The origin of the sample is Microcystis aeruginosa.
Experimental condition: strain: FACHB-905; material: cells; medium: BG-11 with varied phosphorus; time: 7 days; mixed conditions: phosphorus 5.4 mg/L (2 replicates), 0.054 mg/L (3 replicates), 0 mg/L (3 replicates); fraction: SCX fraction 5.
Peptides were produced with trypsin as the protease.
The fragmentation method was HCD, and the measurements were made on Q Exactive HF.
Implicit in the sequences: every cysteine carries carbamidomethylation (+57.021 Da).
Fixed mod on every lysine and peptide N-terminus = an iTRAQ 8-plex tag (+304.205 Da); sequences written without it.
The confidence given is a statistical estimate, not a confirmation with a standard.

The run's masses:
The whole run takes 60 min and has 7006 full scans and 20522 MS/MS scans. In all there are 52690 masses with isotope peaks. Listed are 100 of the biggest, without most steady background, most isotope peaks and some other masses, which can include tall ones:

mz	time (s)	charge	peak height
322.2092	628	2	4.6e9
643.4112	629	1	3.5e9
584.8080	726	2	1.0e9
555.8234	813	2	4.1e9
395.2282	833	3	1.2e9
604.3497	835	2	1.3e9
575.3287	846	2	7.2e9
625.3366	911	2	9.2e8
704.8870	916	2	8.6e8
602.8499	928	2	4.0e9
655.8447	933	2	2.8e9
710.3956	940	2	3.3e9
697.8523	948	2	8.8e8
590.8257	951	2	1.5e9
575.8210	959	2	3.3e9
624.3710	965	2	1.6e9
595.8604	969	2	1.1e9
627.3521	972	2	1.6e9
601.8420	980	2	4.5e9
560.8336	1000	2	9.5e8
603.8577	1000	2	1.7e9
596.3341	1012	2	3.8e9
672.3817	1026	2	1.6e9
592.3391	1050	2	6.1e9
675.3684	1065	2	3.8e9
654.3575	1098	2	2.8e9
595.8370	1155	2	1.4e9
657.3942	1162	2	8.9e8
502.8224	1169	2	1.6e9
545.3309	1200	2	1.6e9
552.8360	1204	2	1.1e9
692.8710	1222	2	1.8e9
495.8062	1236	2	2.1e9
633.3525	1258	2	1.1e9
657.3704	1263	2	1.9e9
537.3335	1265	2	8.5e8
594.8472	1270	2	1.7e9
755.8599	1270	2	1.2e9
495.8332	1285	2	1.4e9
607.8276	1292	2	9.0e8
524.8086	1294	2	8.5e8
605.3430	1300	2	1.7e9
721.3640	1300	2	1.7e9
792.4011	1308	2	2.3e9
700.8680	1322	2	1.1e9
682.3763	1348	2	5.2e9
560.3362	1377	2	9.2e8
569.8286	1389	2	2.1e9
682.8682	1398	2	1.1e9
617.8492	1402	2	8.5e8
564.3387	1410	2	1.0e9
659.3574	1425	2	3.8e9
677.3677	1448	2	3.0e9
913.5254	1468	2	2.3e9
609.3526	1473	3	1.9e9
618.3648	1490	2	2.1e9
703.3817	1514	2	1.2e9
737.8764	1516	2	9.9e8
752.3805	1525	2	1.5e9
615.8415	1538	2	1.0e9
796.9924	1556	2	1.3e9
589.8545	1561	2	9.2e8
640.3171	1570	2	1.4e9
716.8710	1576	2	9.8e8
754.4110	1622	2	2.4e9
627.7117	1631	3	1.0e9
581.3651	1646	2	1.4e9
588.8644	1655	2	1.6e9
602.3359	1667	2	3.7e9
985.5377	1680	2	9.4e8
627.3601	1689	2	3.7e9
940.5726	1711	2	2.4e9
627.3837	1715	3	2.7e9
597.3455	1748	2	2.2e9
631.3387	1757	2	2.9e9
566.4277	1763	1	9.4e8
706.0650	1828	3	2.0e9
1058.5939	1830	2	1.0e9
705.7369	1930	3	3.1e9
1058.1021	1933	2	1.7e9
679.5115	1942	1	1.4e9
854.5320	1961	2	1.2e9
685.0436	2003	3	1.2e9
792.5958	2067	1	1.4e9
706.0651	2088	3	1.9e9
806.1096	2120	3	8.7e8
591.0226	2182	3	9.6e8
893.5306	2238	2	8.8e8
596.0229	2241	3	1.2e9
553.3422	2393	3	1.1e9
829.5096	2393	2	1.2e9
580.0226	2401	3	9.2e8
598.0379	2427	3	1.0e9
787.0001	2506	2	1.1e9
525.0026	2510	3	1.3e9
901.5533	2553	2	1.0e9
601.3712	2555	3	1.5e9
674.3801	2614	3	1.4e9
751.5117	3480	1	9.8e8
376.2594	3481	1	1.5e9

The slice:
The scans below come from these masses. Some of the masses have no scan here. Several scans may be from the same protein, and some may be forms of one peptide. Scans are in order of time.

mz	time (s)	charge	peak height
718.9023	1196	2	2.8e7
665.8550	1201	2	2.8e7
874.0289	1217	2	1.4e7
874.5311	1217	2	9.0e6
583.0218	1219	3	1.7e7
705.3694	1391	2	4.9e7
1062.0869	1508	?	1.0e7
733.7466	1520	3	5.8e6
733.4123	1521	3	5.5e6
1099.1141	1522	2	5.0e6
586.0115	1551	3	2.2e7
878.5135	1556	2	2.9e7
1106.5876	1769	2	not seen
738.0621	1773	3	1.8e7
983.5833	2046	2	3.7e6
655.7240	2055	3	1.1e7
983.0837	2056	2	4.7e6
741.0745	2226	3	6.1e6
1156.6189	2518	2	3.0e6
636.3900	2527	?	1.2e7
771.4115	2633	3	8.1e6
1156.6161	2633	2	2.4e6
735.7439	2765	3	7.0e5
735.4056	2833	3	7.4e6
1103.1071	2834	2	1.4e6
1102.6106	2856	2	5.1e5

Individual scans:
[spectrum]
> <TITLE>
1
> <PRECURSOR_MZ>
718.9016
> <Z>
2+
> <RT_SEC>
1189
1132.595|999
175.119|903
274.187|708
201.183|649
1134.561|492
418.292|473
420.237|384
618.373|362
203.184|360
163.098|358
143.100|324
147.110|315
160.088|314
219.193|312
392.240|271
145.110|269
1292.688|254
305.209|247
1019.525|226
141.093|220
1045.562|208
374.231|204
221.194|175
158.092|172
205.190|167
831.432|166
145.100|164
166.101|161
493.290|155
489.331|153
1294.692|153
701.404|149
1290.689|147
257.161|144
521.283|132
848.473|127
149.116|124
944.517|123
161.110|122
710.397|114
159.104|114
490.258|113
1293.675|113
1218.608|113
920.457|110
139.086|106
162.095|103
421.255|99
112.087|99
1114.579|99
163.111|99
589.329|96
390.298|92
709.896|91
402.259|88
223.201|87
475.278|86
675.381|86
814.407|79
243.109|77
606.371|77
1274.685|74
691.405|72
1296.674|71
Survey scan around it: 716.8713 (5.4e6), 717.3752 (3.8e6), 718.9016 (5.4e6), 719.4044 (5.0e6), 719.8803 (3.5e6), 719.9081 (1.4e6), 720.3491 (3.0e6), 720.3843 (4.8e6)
ID: STLNQVSEVR (99%)
From: ABC-transporter DevB family protein (MAE_21220, B0JFT9)
Ions assigned: {"imm R-NH3": 112.09, "y1-NH3": 158.09, "y1": 175.12, "y2-NH3": 257.16, "y2": 274.19, "b1": 392.24, "b2-H2O": 475.28, "y4": 490.26, "b2": 493.29, "y5": 589.33, "b3": 606.37, "precursor-H2O++": 709.90, "precursor-NH3++": 710.40, "y7-NH3": 814.41, "y7": 831.43, "b5": 848.47, "y8": 944.52, "y9": 1045.56}

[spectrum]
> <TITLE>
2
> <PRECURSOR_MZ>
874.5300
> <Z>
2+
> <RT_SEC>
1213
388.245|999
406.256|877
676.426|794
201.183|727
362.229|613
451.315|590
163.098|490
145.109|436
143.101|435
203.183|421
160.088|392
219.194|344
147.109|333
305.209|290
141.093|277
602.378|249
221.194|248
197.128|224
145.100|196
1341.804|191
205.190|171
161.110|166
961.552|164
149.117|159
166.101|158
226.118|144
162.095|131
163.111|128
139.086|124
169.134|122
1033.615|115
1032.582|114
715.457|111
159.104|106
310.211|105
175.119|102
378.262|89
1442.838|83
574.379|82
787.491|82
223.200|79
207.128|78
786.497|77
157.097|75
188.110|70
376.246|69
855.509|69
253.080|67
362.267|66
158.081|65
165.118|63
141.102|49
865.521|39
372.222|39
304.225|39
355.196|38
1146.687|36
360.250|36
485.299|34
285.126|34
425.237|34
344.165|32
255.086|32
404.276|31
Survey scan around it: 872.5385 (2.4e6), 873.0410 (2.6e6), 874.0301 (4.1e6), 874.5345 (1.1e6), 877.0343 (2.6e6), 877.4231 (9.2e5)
ID: TPVIASPTPQK at M+1 (99%)
From: ABC-transporter DevB family protein (MAE_21220, B0JFT9)
Ions assigned: {"intact tag": 305.21, "internal-PVI": 310.21, "a1": 378.26, "b1": 406.26, "y1": 451.32, "b2-H2O": 485.30, "a3": 574.38, "b3": 602.38, "y3": 676.43, "b4": 715.46, "b5": 786.50, "b6-H2O": 855.51, "precursor-NH3++": 865.52, "y6": 961.55, "y7": 1032.58, "y10": 1341.80}

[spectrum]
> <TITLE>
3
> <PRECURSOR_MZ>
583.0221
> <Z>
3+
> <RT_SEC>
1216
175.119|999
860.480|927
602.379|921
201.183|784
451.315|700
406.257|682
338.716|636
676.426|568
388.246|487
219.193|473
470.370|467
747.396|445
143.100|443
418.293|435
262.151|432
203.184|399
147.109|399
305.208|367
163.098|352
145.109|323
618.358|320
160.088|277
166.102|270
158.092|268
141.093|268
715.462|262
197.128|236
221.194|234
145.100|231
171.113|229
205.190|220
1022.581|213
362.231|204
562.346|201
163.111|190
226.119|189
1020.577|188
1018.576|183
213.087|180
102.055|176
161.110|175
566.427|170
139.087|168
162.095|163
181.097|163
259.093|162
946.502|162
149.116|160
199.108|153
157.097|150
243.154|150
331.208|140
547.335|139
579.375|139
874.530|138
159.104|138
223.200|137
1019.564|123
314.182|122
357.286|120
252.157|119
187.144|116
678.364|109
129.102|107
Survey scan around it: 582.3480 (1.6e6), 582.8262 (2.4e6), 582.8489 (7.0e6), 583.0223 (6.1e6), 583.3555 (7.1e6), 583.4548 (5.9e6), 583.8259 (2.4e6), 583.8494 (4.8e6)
ID: TPVIASPTPQK (99%)
From: ABC-transporter DevB family protein (MAE_21220, B0JFT9)
Ions assigned: {"y3++": 338.72, "b1": 406.26, "y1": 451.32, "y2-NH3": 562.35, "y2": 579.38, "b3": 602.38, "y3": 676.43, "b4": 715.46, "y5": 874.53}

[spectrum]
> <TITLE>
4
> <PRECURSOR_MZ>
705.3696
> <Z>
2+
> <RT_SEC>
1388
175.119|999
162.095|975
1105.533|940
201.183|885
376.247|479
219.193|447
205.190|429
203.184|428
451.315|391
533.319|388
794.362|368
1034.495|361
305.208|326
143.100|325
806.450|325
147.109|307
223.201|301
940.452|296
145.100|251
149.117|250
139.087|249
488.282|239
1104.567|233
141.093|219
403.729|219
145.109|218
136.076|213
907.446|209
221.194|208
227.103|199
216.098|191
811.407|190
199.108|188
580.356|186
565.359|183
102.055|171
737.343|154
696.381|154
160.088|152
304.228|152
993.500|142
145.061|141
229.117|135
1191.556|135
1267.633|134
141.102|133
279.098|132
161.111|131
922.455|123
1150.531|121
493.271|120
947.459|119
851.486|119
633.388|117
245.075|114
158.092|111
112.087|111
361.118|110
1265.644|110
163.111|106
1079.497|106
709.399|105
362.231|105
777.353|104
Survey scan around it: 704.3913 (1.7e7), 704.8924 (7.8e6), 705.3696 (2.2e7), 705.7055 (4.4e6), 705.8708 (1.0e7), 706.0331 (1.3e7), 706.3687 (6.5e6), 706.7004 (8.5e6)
ID: ADLNM(ox)QLER (30%)
From: Nuclease SbcCD subunit C (sbcC, B0JQH4), if the peptide is right
Ions assigned: {"imm E": 102.06, "imm R-NH3": 112.09, "y1-NH3": 158.09, "y1": 175.12, "b1": 376.25, "b6": 993.50, "y8": 1034.50}

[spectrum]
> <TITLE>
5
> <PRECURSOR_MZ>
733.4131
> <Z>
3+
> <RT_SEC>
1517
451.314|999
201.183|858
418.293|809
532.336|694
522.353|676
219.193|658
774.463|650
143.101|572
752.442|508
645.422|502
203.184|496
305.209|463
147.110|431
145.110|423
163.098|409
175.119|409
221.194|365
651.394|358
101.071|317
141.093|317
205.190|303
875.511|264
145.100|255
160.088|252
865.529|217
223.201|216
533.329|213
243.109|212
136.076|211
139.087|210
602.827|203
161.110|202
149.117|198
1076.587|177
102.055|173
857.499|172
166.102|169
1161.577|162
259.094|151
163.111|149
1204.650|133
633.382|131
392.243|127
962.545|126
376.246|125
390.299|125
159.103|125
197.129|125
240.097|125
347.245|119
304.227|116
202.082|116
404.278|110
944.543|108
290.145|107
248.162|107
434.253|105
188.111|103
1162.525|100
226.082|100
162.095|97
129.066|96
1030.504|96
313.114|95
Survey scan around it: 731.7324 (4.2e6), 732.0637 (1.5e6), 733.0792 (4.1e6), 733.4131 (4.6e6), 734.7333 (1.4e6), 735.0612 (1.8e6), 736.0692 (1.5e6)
ID: LNLETSNQQLTEAK at M+1 (99%)
From: ABC-transporter DevB family protein (MAE_21220, B0JFT9)
Ions assigned: {"imm Q": 101.07, "imm E": 102.06, "intact tag": 305.21, "a1": 390.30, "b1": 418.29, "y1": 451.31, "y2": 522.35, "b2": 532.34, "y3-H2O": 633.38, "b3": 645.42, "y3": 651.39, "y4": 752.44, "b4": 774.46, "b5-H2O": 857.50, "y5": 865.53, "b5": 875.51, "b6-H2O": 944.54, "b6": 962.55, "b7": 1076.59, "b8": 1204.65}

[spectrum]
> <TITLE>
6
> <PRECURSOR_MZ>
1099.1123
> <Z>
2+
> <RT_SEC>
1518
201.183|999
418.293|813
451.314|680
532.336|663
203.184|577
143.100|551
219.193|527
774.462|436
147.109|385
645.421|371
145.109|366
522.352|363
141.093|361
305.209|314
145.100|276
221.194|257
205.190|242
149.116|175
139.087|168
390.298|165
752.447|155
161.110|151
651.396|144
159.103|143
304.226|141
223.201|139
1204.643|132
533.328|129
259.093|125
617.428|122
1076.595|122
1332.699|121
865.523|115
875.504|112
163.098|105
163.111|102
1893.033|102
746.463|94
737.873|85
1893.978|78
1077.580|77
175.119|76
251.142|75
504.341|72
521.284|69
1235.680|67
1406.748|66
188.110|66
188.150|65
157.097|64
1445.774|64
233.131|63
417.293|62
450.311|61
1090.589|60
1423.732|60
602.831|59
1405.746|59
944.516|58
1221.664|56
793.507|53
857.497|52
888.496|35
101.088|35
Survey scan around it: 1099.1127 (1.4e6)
ID: LNLETSNQQLTEAK (99%)
From: ABC-transporter DevB family protein (MAE_21220, B0JFT9)
Ions assigned: {"intact tag": 305.21, "a1": 390.30, "b1": 418.29, "y1": 451.31, "a2": 504.34, "y2": 522.35, "b2": 532.34, "a3": 617.43, "b3": 645.42, "y3": 651.40, "a4": 746.46, "y4": 752.45, "b4": 774.46, "b5-H2O": 857.50, "y5": 865.52, "b5": 875.50, "b6-H2O": 944.52, "b7": 1076.60, "precursor-NH3++": 1090.59, "b8": 1204.64, "y8": 1235.68, "b9": 1332.70, "y10-H2O": 1405.75, "y10-NH3": 1406.75, "b10": 1445.77}

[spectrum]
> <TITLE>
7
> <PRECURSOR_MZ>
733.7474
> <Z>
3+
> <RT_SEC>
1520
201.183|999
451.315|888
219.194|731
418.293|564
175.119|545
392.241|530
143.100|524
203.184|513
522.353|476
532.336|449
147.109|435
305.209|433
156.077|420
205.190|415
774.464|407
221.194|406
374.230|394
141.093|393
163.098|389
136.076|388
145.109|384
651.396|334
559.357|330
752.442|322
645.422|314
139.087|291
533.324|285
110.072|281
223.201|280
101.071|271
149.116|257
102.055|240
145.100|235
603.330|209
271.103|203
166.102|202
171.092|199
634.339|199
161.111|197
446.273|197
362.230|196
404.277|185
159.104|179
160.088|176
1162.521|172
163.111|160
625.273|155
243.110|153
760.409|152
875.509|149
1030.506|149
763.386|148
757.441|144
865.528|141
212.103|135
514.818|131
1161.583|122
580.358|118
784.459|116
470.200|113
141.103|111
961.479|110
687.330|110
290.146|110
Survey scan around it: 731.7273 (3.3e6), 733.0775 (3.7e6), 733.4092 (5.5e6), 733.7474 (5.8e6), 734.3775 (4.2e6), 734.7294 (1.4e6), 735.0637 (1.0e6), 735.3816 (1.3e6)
ID: LNLETSNQQLTEAK at M+2 (95%)
From: ABC-transporter DevB family protein (MAE_21220, B0JFT9)
Ions assigned: {"imm Q": 101.07, "imm E": 102.06, "intact tag": 305.21, "b1": 418.29, "y1": 451.32, "y2": 522.35, "b2": 532.34, "b3": 645.42, "y3": 651.40, "y4": 752.44, "b4-NH3": 757.44, "b4": 774.46, "y5": 865.53, "b5": 875.51}

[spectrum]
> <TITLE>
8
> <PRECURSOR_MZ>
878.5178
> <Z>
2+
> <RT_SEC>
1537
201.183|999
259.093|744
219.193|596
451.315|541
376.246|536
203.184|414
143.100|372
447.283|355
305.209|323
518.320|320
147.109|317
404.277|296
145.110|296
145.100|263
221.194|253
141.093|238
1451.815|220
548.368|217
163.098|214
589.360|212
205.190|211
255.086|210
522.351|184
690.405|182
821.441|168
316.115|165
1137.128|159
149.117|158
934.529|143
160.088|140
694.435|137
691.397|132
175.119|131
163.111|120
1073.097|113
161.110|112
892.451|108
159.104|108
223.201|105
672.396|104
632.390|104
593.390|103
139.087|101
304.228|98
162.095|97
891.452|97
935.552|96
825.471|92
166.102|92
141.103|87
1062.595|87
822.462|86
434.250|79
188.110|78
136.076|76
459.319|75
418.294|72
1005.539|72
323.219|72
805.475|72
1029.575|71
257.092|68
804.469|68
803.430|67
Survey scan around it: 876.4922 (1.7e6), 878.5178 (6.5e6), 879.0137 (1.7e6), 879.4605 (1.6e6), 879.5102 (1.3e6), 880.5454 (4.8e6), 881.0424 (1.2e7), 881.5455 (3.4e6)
ID: AAAATMLQTAAK (99%)
From: VWFA domain-containing protein (MAE_50360, B0JWX1)
Ions assigned: {"intact tag": 305.21, "b1": 376.25, "b2": 447.28, "y1": 451.32, "b3": 518.32, "y2": 522.35, "b4": 589.36, "y3": 593.39, "b5-H2O": 672.40, "b5": 690.41, "y4": 694.44, "b6-H2O": 803.43, "y5-NH3": 805.48, "b6": 821.44, "b7": 934.53, "b8": 1062.60}

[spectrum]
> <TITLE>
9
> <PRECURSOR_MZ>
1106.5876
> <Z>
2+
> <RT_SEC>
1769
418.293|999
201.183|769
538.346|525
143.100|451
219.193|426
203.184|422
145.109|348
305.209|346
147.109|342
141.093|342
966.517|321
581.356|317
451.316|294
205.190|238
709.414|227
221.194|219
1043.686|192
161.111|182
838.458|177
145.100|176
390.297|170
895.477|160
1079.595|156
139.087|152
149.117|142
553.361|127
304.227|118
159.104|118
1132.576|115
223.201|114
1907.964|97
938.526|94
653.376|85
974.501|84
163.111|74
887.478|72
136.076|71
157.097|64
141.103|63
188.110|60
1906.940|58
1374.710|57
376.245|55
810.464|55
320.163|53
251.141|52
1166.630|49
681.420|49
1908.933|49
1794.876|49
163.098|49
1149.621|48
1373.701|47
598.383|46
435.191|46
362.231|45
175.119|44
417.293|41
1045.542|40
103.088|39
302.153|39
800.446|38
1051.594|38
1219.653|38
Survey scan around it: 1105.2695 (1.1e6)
ID: LYQEGAISASSFDSK at M+1 (99%)
From: ABC-transporter DevB family protein (MAE_21220, B0JFT9)
Ions assigned: {"imm Y": 136.08, "intact tag": 305.21, "a1": 390.30, "b1": 418.29, "y1": 451.32, "y2": 538.35, "a2": 553.36, "b2": 581.36, "y3": 653.38, "a3": 681.42, "b3": 709.41, "y4": 800.45, "a4": 810.46, "b4": 838.46, "y5": 887.48, "b5": 895.48, "b6": 966.52, "y6": 974.50, "y7": 1045.54, "b7": 1079.60, "y8": 1132.58, "b8-NH3": 1149.62, "b8": 1166.63, "b9-H2O": 1219.65, "y11": 1373.70, "y11 isotope": 1374.71}

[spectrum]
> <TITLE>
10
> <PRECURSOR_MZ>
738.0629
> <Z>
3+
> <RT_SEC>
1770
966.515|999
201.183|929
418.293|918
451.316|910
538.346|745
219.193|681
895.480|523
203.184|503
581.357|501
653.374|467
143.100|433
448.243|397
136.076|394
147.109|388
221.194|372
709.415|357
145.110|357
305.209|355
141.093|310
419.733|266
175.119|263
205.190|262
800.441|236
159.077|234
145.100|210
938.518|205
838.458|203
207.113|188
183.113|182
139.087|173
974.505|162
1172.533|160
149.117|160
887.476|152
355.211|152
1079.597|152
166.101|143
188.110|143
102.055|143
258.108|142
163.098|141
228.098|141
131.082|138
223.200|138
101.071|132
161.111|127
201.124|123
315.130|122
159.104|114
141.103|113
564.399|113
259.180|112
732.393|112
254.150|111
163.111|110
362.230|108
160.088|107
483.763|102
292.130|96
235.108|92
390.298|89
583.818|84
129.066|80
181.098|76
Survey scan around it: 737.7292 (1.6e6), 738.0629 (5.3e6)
ID: LYQEGAISASSFDSK at M+1 (99%)
From: ABC-transporter DevB family protein (MAE_21220, B0JFT9)
Ions assigned: {"imm Q": 101.07, "imm E": 102.06, "imm Y": 136.08, "internal-EGA": 258.11, "intact tag": 305.21, "internal-QEG": 315.13, "a1": 390.30, "b1": 418.29, "y1": 451.32, "y2": 538.35, "b2": 581.36, "y3": 653.37, "b3": 709.42, "y4": 800.44, "b4": 838.46, "y5": 887.48, "b5": 895.48, "a6": 938.52, "b6": 966.52, "y6": 974.51, "b7": 1079.60}

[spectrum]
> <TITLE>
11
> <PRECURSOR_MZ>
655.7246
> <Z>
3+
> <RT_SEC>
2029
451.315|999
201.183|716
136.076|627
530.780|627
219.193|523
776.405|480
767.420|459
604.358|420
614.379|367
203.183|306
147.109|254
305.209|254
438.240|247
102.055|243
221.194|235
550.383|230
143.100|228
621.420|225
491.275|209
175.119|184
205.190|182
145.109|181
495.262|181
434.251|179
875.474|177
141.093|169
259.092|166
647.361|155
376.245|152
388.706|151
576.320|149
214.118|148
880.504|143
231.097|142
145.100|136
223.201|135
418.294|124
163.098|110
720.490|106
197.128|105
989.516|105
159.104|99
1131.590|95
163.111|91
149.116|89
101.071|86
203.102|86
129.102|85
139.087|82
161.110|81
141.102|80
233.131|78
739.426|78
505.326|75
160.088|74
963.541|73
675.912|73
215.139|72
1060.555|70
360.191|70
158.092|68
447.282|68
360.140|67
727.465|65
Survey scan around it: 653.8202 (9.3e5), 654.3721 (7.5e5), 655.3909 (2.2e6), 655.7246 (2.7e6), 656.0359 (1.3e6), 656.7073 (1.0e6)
ID: AAEAEVNAALVAVK at M+1 (99%)
From: ABC-transporter DevB family protein (MAE_21220, B0JFT9)
Ions assigned: {"imm E": 102.06, "intact tag": 305.21, "b1": 376.25, "b2": 447.28, "y1": 451.32, "y2": 550.38, "b3": 576.32, "y3": 621.42, "b4": 647.36, "y4": 720.49, "b5": 776.41, "b6": 875.47, "b7": 989.52, "b8": 1060.56, "b9": 1131.59}

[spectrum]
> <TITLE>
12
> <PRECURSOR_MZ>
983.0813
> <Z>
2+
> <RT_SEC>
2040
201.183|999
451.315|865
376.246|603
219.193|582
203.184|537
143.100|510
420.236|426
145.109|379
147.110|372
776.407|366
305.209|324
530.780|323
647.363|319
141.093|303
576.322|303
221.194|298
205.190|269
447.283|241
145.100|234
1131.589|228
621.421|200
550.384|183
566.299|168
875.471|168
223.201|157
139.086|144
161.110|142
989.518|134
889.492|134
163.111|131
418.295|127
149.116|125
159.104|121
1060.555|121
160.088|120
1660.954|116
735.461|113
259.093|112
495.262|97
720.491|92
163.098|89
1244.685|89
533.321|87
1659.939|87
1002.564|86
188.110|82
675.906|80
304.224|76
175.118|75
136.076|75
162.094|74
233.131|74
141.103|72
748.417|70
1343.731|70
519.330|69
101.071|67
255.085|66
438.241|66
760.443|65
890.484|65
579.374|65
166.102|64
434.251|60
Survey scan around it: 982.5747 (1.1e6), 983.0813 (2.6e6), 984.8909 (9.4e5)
ID: AAEAEVNAALVAVK at M+1 (99%)
From: ABC-transporter DevB family protein (MAE_21220, B0JFT9)
Ions assigned: {"intact tag": 305.21, "b1": 376.25, "b2": 447.28, "y1": 451.32, "y2": 550.38, "b3": 576.32, "y3": 621.42, "b4": 647.36, "y4": 720.49, "b5": 776.41, "b6": 875.47, "b7": 989.52, "b8": 1060.56, "b9": 1131.59, "b10": 1244.69, "b11": 1343.73}

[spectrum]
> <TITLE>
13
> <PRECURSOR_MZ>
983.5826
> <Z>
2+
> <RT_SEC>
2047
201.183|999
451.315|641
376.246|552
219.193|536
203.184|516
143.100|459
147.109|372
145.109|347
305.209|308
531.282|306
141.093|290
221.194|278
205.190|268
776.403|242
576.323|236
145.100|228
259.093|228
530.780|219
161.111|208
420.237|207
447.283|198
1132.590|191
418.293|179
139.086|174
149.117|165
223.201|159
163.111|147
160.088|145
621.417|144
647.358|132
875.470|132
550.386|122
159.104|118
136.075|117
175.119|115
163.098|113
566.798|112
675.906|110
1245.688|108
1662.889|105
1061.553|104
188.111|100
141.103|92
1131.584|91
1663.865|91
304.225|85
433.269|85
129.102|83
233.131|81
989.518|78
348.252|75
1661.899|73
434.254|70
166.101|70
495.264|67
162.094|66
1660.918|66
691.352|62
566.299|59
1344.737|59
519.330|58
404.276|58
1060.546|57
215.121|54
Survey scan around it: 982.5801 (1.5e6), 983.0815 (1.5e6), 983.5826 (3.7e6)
ID: AAEAEVNAALVAVK at M+2 (99%)
From: ABC-transporter DevB family protein (MAE_21220, B0JFT9)
Ions assigned: {"intact tag": 305.21, "a1": 348.25, "b1": 376.25, "b2": 447.28, "y1": 451.32, "y2": 550.39, "b3": 576.32, "y3": 621.42, "b4": 647.36, "b5": 776.40, "b6": 875.47, "b7": 989.52, "b8": 1060.55, "b8 isotope": 1061.55, "b9": 1131.58, "b9 isotope": 1132.59}

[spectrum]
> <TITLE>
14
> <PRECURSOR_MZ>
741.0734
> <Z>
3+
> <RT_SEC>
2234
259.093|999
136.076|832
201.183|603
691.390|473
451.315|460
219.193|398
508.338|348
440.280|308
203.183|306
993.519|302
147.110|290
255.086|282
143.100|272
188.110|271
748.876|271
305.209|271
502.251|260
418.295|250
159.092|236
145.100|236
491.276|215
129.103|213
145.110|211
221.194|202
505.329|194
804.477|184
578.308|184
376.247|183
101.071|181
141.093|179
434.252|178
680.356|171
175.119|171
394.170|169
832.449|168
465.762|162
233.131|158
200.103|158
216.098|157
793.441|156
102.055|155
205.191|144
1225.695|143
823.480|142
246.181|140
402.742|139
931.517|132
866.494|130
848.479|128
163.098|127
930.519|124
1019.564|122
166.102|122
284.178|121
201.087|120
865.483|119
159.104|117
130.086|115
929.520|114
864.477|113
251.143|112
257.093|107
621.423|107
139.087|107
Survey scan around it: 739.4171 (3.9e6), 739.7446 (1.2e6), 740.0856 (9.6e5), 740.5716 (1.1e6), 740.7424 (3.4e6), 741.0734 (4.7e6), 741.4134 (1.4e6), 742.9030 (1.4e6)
ID: M(ox)EVIAEIYQSDIGK at M+1 (98%)
From: ABC-transporter DevB family protein (MAE_21220, B0JFT9)
Ions assigned: {"imm Q": 101.07, "imm E": 102.06, "imm Y": 136.08, "intact tag": 305.21, "y1": 451.32, "y2": 508.34, "y3": 621.42, "b3": 680.36, "b4": 793.44, "y5": 823.48, "b5": 864.48, "b5 isotope": 865.48, "b5 2nd isotope": 866.49, "b6-CH4SO": 929.52, "b6-CH4SO isotope": 930.52, "b6-CH4SO 2nd isotope": 931.52, "b6": 993.52}

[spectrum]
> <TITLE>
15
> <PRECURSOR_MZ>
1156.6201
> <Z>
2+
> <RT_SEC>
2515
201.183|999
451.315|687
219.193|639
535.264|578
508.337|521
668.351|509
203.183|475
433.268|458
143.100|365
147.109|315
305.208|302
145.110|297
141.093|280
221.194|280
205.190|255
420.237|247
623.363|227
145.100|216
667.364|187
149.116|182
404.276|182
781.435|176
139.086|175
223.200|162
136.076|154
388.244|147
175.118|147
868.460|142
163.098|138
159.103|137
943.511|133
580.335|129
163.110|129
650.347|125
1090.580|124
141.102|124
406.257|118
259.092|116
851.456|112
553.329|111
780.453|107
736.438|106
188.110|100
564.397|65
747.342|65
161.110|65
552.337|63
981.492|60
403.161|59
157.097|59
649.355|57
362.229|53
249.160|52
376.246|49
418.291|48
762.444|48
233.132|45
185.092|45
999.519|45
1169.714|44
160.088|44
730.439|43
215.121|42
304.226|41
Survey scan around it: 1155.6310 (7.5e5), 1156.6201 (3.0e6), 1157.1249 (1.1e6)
ID: QFSIYFLEENIN(deam)GK at M+1 (65%); QFSIYFLEEN(deam)IN(deam)GK (25%)
The extra dalton could be deamidation or an isotope peak.
From: DUF2996 domain-containing protein (MAE_13310, B0JTW5)
Ions assigned, assuming the first: {"imm Y": 136.08, "intact tag": 305.21, "b1": 433.27, "y1": 451.32, "y2": 508.34, "a2": 552.34, "b2": 580.34, "y3": 623.36, "b3-H2O": 649.36, "b3": 667.36, "y4": 736.44, "b4-H2O": 762.44, "b4": 780.45, "b5": 943.51, "b6": 1090.58}

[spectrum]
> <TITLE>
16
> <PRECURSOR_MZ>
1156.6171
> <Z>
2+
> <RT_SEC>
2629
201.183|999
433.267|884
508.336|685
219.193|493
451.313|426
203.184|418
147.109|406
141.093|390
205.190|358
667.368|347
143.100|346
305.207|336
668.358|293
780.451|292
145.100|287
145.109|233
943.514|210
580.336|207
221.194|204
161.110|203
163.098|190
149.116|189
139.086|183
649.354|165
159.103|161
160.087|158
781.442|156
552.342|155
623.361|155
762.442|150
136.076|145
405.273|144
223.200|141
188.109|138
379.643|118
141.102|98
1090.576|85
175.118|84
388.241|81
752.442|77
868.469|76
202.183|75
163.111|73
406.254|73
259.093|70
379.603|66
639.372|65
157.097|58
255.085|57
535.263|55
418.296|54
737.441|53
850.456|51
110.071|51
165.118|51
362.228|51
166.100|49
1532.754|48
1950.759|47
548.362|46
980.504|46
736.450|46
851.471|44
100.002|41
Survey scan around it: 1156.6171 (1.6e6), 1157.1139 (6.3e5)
ID: QFSIYFLEEN(deam)IN(deam)GK (95%)
From: DUF2996 domain-containing protein (MAE_13310, B0JTW5)
Ions assigned: {"imm Y": 136.08, "a1": 405.27, "b1": 433.27, "y1": 451.31, "y2": 508.34, "a2": 552.34, "b2": 580.34, "y3": 623.36, "a3": 639.37, "b3-H2O": 649.35, "b3": 667.37, "y4": 736.45, "b4-H2O": 762.44, "b4": 780.45, "y5": 851.47, "b5": 943.51, "y6": 980.50, "b6": 1090.58, "y10": 1532.75}

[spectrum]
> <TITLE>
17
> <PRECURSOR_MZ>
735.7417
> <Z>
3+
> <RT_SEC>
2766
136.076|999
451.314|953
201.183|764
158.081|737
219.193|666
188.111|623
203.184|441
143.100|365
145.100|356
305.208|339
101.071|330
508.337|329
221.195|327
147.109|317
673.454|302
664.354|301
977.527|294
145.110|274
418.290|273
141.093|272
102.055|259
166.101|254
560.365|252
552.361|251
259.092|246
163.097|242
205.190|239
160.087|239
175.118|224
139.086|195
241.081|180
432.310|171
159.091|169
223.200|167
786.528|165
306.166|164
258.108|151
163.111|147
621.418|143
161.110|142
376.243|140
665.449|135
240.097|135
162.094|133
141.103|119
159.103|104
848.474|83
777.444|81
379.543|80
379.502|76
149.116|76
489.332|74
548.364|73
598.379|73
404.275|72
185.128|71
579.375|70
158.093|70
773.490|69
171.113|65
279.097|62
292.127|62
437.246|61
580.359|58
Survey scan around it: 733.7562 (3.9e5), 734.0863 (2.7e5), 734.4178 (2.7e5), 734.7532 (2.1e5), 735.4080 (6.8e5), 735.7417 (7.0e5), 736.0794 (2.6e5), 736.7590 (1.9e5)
ID: MEVIAEIYQSDIGK at M+1 (99%)
From: ABC-transporter DevB family protein (MAE_21220, B0JFT9)
Ions assigned: {"imm Q": 101.07, "imm E": 102.06, "imm Y": 136.08, "intact tag": 305.21, "y1": 451.31, "y2": 508.34, "y3": 621.42, "b3": 664.35, "b4": 777.44, "b5": 848.47, "b6": 977.53}

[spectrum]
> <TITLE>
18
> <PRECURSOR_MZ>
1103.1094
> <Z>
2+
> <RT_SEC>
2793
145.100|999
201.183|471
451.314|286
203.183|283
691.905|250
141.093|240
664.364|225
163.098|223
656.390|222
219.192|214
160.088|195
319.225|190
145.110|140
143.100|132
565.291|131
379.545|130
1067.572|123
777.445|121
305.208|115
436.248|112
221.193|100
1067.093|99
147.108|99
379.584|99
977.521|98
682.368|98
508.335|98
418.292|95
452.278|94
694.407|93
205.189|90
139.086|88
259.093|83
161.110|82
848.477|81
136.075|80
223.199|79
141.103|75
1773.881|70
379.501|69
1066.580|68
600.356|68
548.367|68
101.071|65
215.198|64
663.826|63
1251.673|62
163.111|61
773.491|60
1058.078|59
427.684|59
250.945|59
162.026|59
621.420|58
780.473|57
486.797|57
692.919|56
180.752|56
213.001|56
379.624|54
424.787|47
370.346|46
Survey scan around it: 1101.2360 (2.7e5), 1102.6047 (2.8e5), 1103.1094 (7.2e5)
ID: MEVIAEIYQSDIGK at M+1 (98%)
From: ABC-transporter DevB family protein (MAE_21220, B0JFT9)
Ions assigned: {"imm Q": 101.07, "imm Y": 136.08, "intact tag": 305.21, "b1": 436.25, "y1": 451.31, "y2": 508.34, "b2": 565.29, "y3": 621.42, "b3": 664.36, "b4": 777.45, "b5": 848.48, "b6": 977.52}

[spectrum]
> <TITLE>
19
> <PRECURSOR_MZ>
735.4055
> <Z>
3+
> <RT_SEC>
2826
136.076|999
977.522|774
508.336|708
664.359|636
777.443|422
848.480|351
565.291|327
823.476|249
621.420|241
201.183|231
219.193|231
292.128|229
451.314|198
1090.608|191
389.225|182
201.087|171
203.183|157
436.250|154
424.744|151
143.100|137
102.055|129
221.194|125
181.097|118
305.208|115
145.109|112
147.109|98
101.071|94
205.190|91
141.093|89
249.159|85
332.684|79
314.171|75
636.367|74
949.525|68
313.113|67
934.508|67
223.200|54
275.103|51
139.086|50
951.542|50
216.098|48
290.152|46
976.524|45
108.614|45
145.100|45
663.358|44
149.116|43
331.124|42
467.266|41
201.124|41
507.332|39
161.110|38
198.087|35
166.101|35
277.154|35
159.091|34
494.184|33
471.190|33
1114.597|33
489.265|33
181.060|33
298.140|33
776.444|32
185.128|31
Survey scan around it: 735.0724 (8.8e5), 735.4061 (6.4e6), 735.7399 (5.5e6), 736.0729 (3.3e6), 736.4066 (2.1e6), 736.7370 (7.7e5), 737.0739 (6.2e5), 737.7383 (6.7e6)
ID: MEVIAEIYQSDIGK (99%)
From: ABC-transporter DevB family protein (MAE_21220, B0JFT9)
Ions assigned: {"imm Q": 101.07, "imm E": 102.06, "imm Y": 136.08, "internal-IA": 185.13, "internal-QS-H2O": 198.09, "internal-AE": 201.09, "internal-QS": 216.10, "internal-IY-CO": 249.16, "internal-IY": 277.15, "internal-YQ": 292.13, "intact tag": 305.21, "internal-QSD-H2O": 313.11, "internal-IAE": 314.17, "internal-QSD": 331.12, "b1": 436.25, "y1": 451.31, "y6-H2O++": 467.27, "internal-YQSD": 494.18, "y2": 508.34, "b2": 565.29, "y3": 621.42, "a3": 636.37, "b3": 664.36, "b4": 777.44, "y5": 823.48, "b5": 848.48, "y6-NH3": 934.51, "a6": 949.53, "y6": 951.54, "b6": 977.52, "b7": 1090.61, "y7": 1114.60}

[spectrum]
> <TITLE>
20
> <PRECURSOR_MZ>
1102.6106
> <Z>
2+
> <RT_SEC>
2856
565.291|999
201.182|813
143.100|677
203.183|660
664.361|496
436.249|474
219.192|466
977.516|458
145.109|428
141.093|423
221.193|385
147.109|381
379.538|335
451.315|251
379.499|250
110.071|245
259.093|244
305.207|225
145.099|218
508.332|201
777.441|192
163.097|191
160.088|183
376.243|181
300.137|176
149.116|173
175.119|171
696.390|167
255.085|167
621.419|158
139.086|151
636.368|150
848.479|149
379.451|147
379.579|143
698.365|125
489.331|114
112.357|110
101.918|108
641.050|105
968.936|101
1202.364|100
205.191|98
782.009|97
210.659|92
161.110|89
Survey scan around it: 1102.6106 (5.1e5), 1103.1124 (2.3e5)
The same neutral mass as scan 19, at another charge and at about the same time. The peaks in common include that scan's b2, b3, b4, b5, b6, y1, y2 and y3.
ID: MEVIAEIYQSDIGK (99%)
From: ABC-transporter DevB family protein (MAE_21220, B0JFT9)
Ions assigned: {"intact tag": 305.21, "b1": 436.25, "y1": 451.32, "y2": 508.33, "b2": 565.29, "y3": 621.42, "a3": 636.37, "b3": 664.36, "b4": 777.44, "b5": 848.48, "b6": 977.52}

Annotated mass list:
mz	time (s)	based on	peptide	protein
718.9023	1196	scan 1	STLNQVSEVR	ABC-transporter DevB family protein (B0JFT9)
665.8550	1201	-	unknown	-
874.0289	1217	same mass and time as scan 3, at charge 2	TPVIASPTPQK	ABC-transporter DevB family protein (B0JFT9)
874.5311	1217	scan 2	TPVIASPTPQK at M+1	ABC-transporter DevB family protein (B0JFT9)
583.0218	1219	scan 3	TPVIASPTPQK	ABC-transporter DevB family protein (B0JFT9)
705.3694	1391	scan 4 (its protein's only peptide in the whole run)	ADLNM(ox)QLER (only a guess)	sbcC, if the peptide is right (rests on one peptide)
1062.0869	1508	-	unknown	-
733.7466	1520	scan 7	LNLETSNQQLTEAK at M+2	ABC-transporter DevB family protein (B0JFT9)
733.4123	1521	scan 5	LNLETSNQQLTEAK at M+1	ABC-transporter DevB family protein (B0JFT9)
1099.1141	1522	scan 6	LNLETSNQQLTEAK	ABC-transporter DevB family protein (B0JFT9)
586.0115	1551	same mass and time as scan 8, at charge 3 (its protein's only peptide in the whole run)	AAAATMLQTAAK	VWFA domain-containing protein (B0JWX1) (rests on one peptide)
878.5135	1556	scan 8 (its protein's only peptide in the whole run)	AAAATMLQTAAK	VWFA domain-containing protein (B0JWX1) (rests on one peptide)
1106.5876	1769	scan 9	LYQEGAISASSFDSK at M+1	ABC-transporter DevB family protein (B0JFT9)
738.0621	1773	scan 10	LYQEGAISASSFDSK at M+1	ABC-transporter DevB family protein (B0JFT9)
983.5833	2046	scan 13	AAEAEVNAALVAVK at M+2	ABC-transporter DevB family protein (B0JFT9)
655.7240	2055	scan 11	AAEAEVNAALVAVK at M+1	ABC-transporter DevB family protein (B0JFT9)
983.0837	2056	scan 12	AAEAEVNAALVAVK at M+1	ABC-transporter DevB family protein (B0JFT9)
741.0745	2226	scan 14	M(ox)EVIAEIYQSDIGK at M+1	ABC-transporter DevB family protein (B0JFT9)
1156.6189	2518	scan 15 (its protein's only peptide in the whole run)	QFSIYFLEENIN(deam)GK at M+1 (uncertain)	DUF2996 domain-containing protein (B0JTW5) (rests on one peptide)
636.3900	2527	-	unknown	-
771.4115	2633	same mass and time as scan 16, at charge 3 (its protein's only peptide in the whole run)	QFSIYFLEEN(deam)IN(deam)GK	DUF2996 domain-containing protein (B0JTW5) (rests on one peptide)
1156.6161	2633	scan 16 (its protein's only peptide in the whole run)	QFSIYFLEEN(deam)IN(deam)GK	DUF2996 domain-containing protein (B0JTW5) (rests on one peptide)
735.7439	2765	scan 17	MEVIAEIYQSDIGK at M+1	ABC-transporter DevB family protein (B0JFT9)
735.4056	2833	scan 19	MEVIAEIYQSDIGK	ABC-transporter DevB family protein (B0JFT9)
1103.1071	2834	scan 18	MEVIAEIYQSDIGK at M+1	ABC-transporter DevB family protein (B0JFT9)
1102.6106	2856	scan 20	MEVIAEIYQSDIGK	ABC-transporter DevB family protein (B0JFT9)

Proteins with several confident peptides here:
- Scans 1, 2, 3, 5, 6, 7, 9, 10, 11, 12, 13, 14, 17, 18, 19 and 20: 6 peptides of ABC-transporter DevB family protein (MAE_21220, B0JFT9). These scans cover residues 44-54, 200-214, 216-229, 266-275, 281-294 and 338-351 of its 408 residues.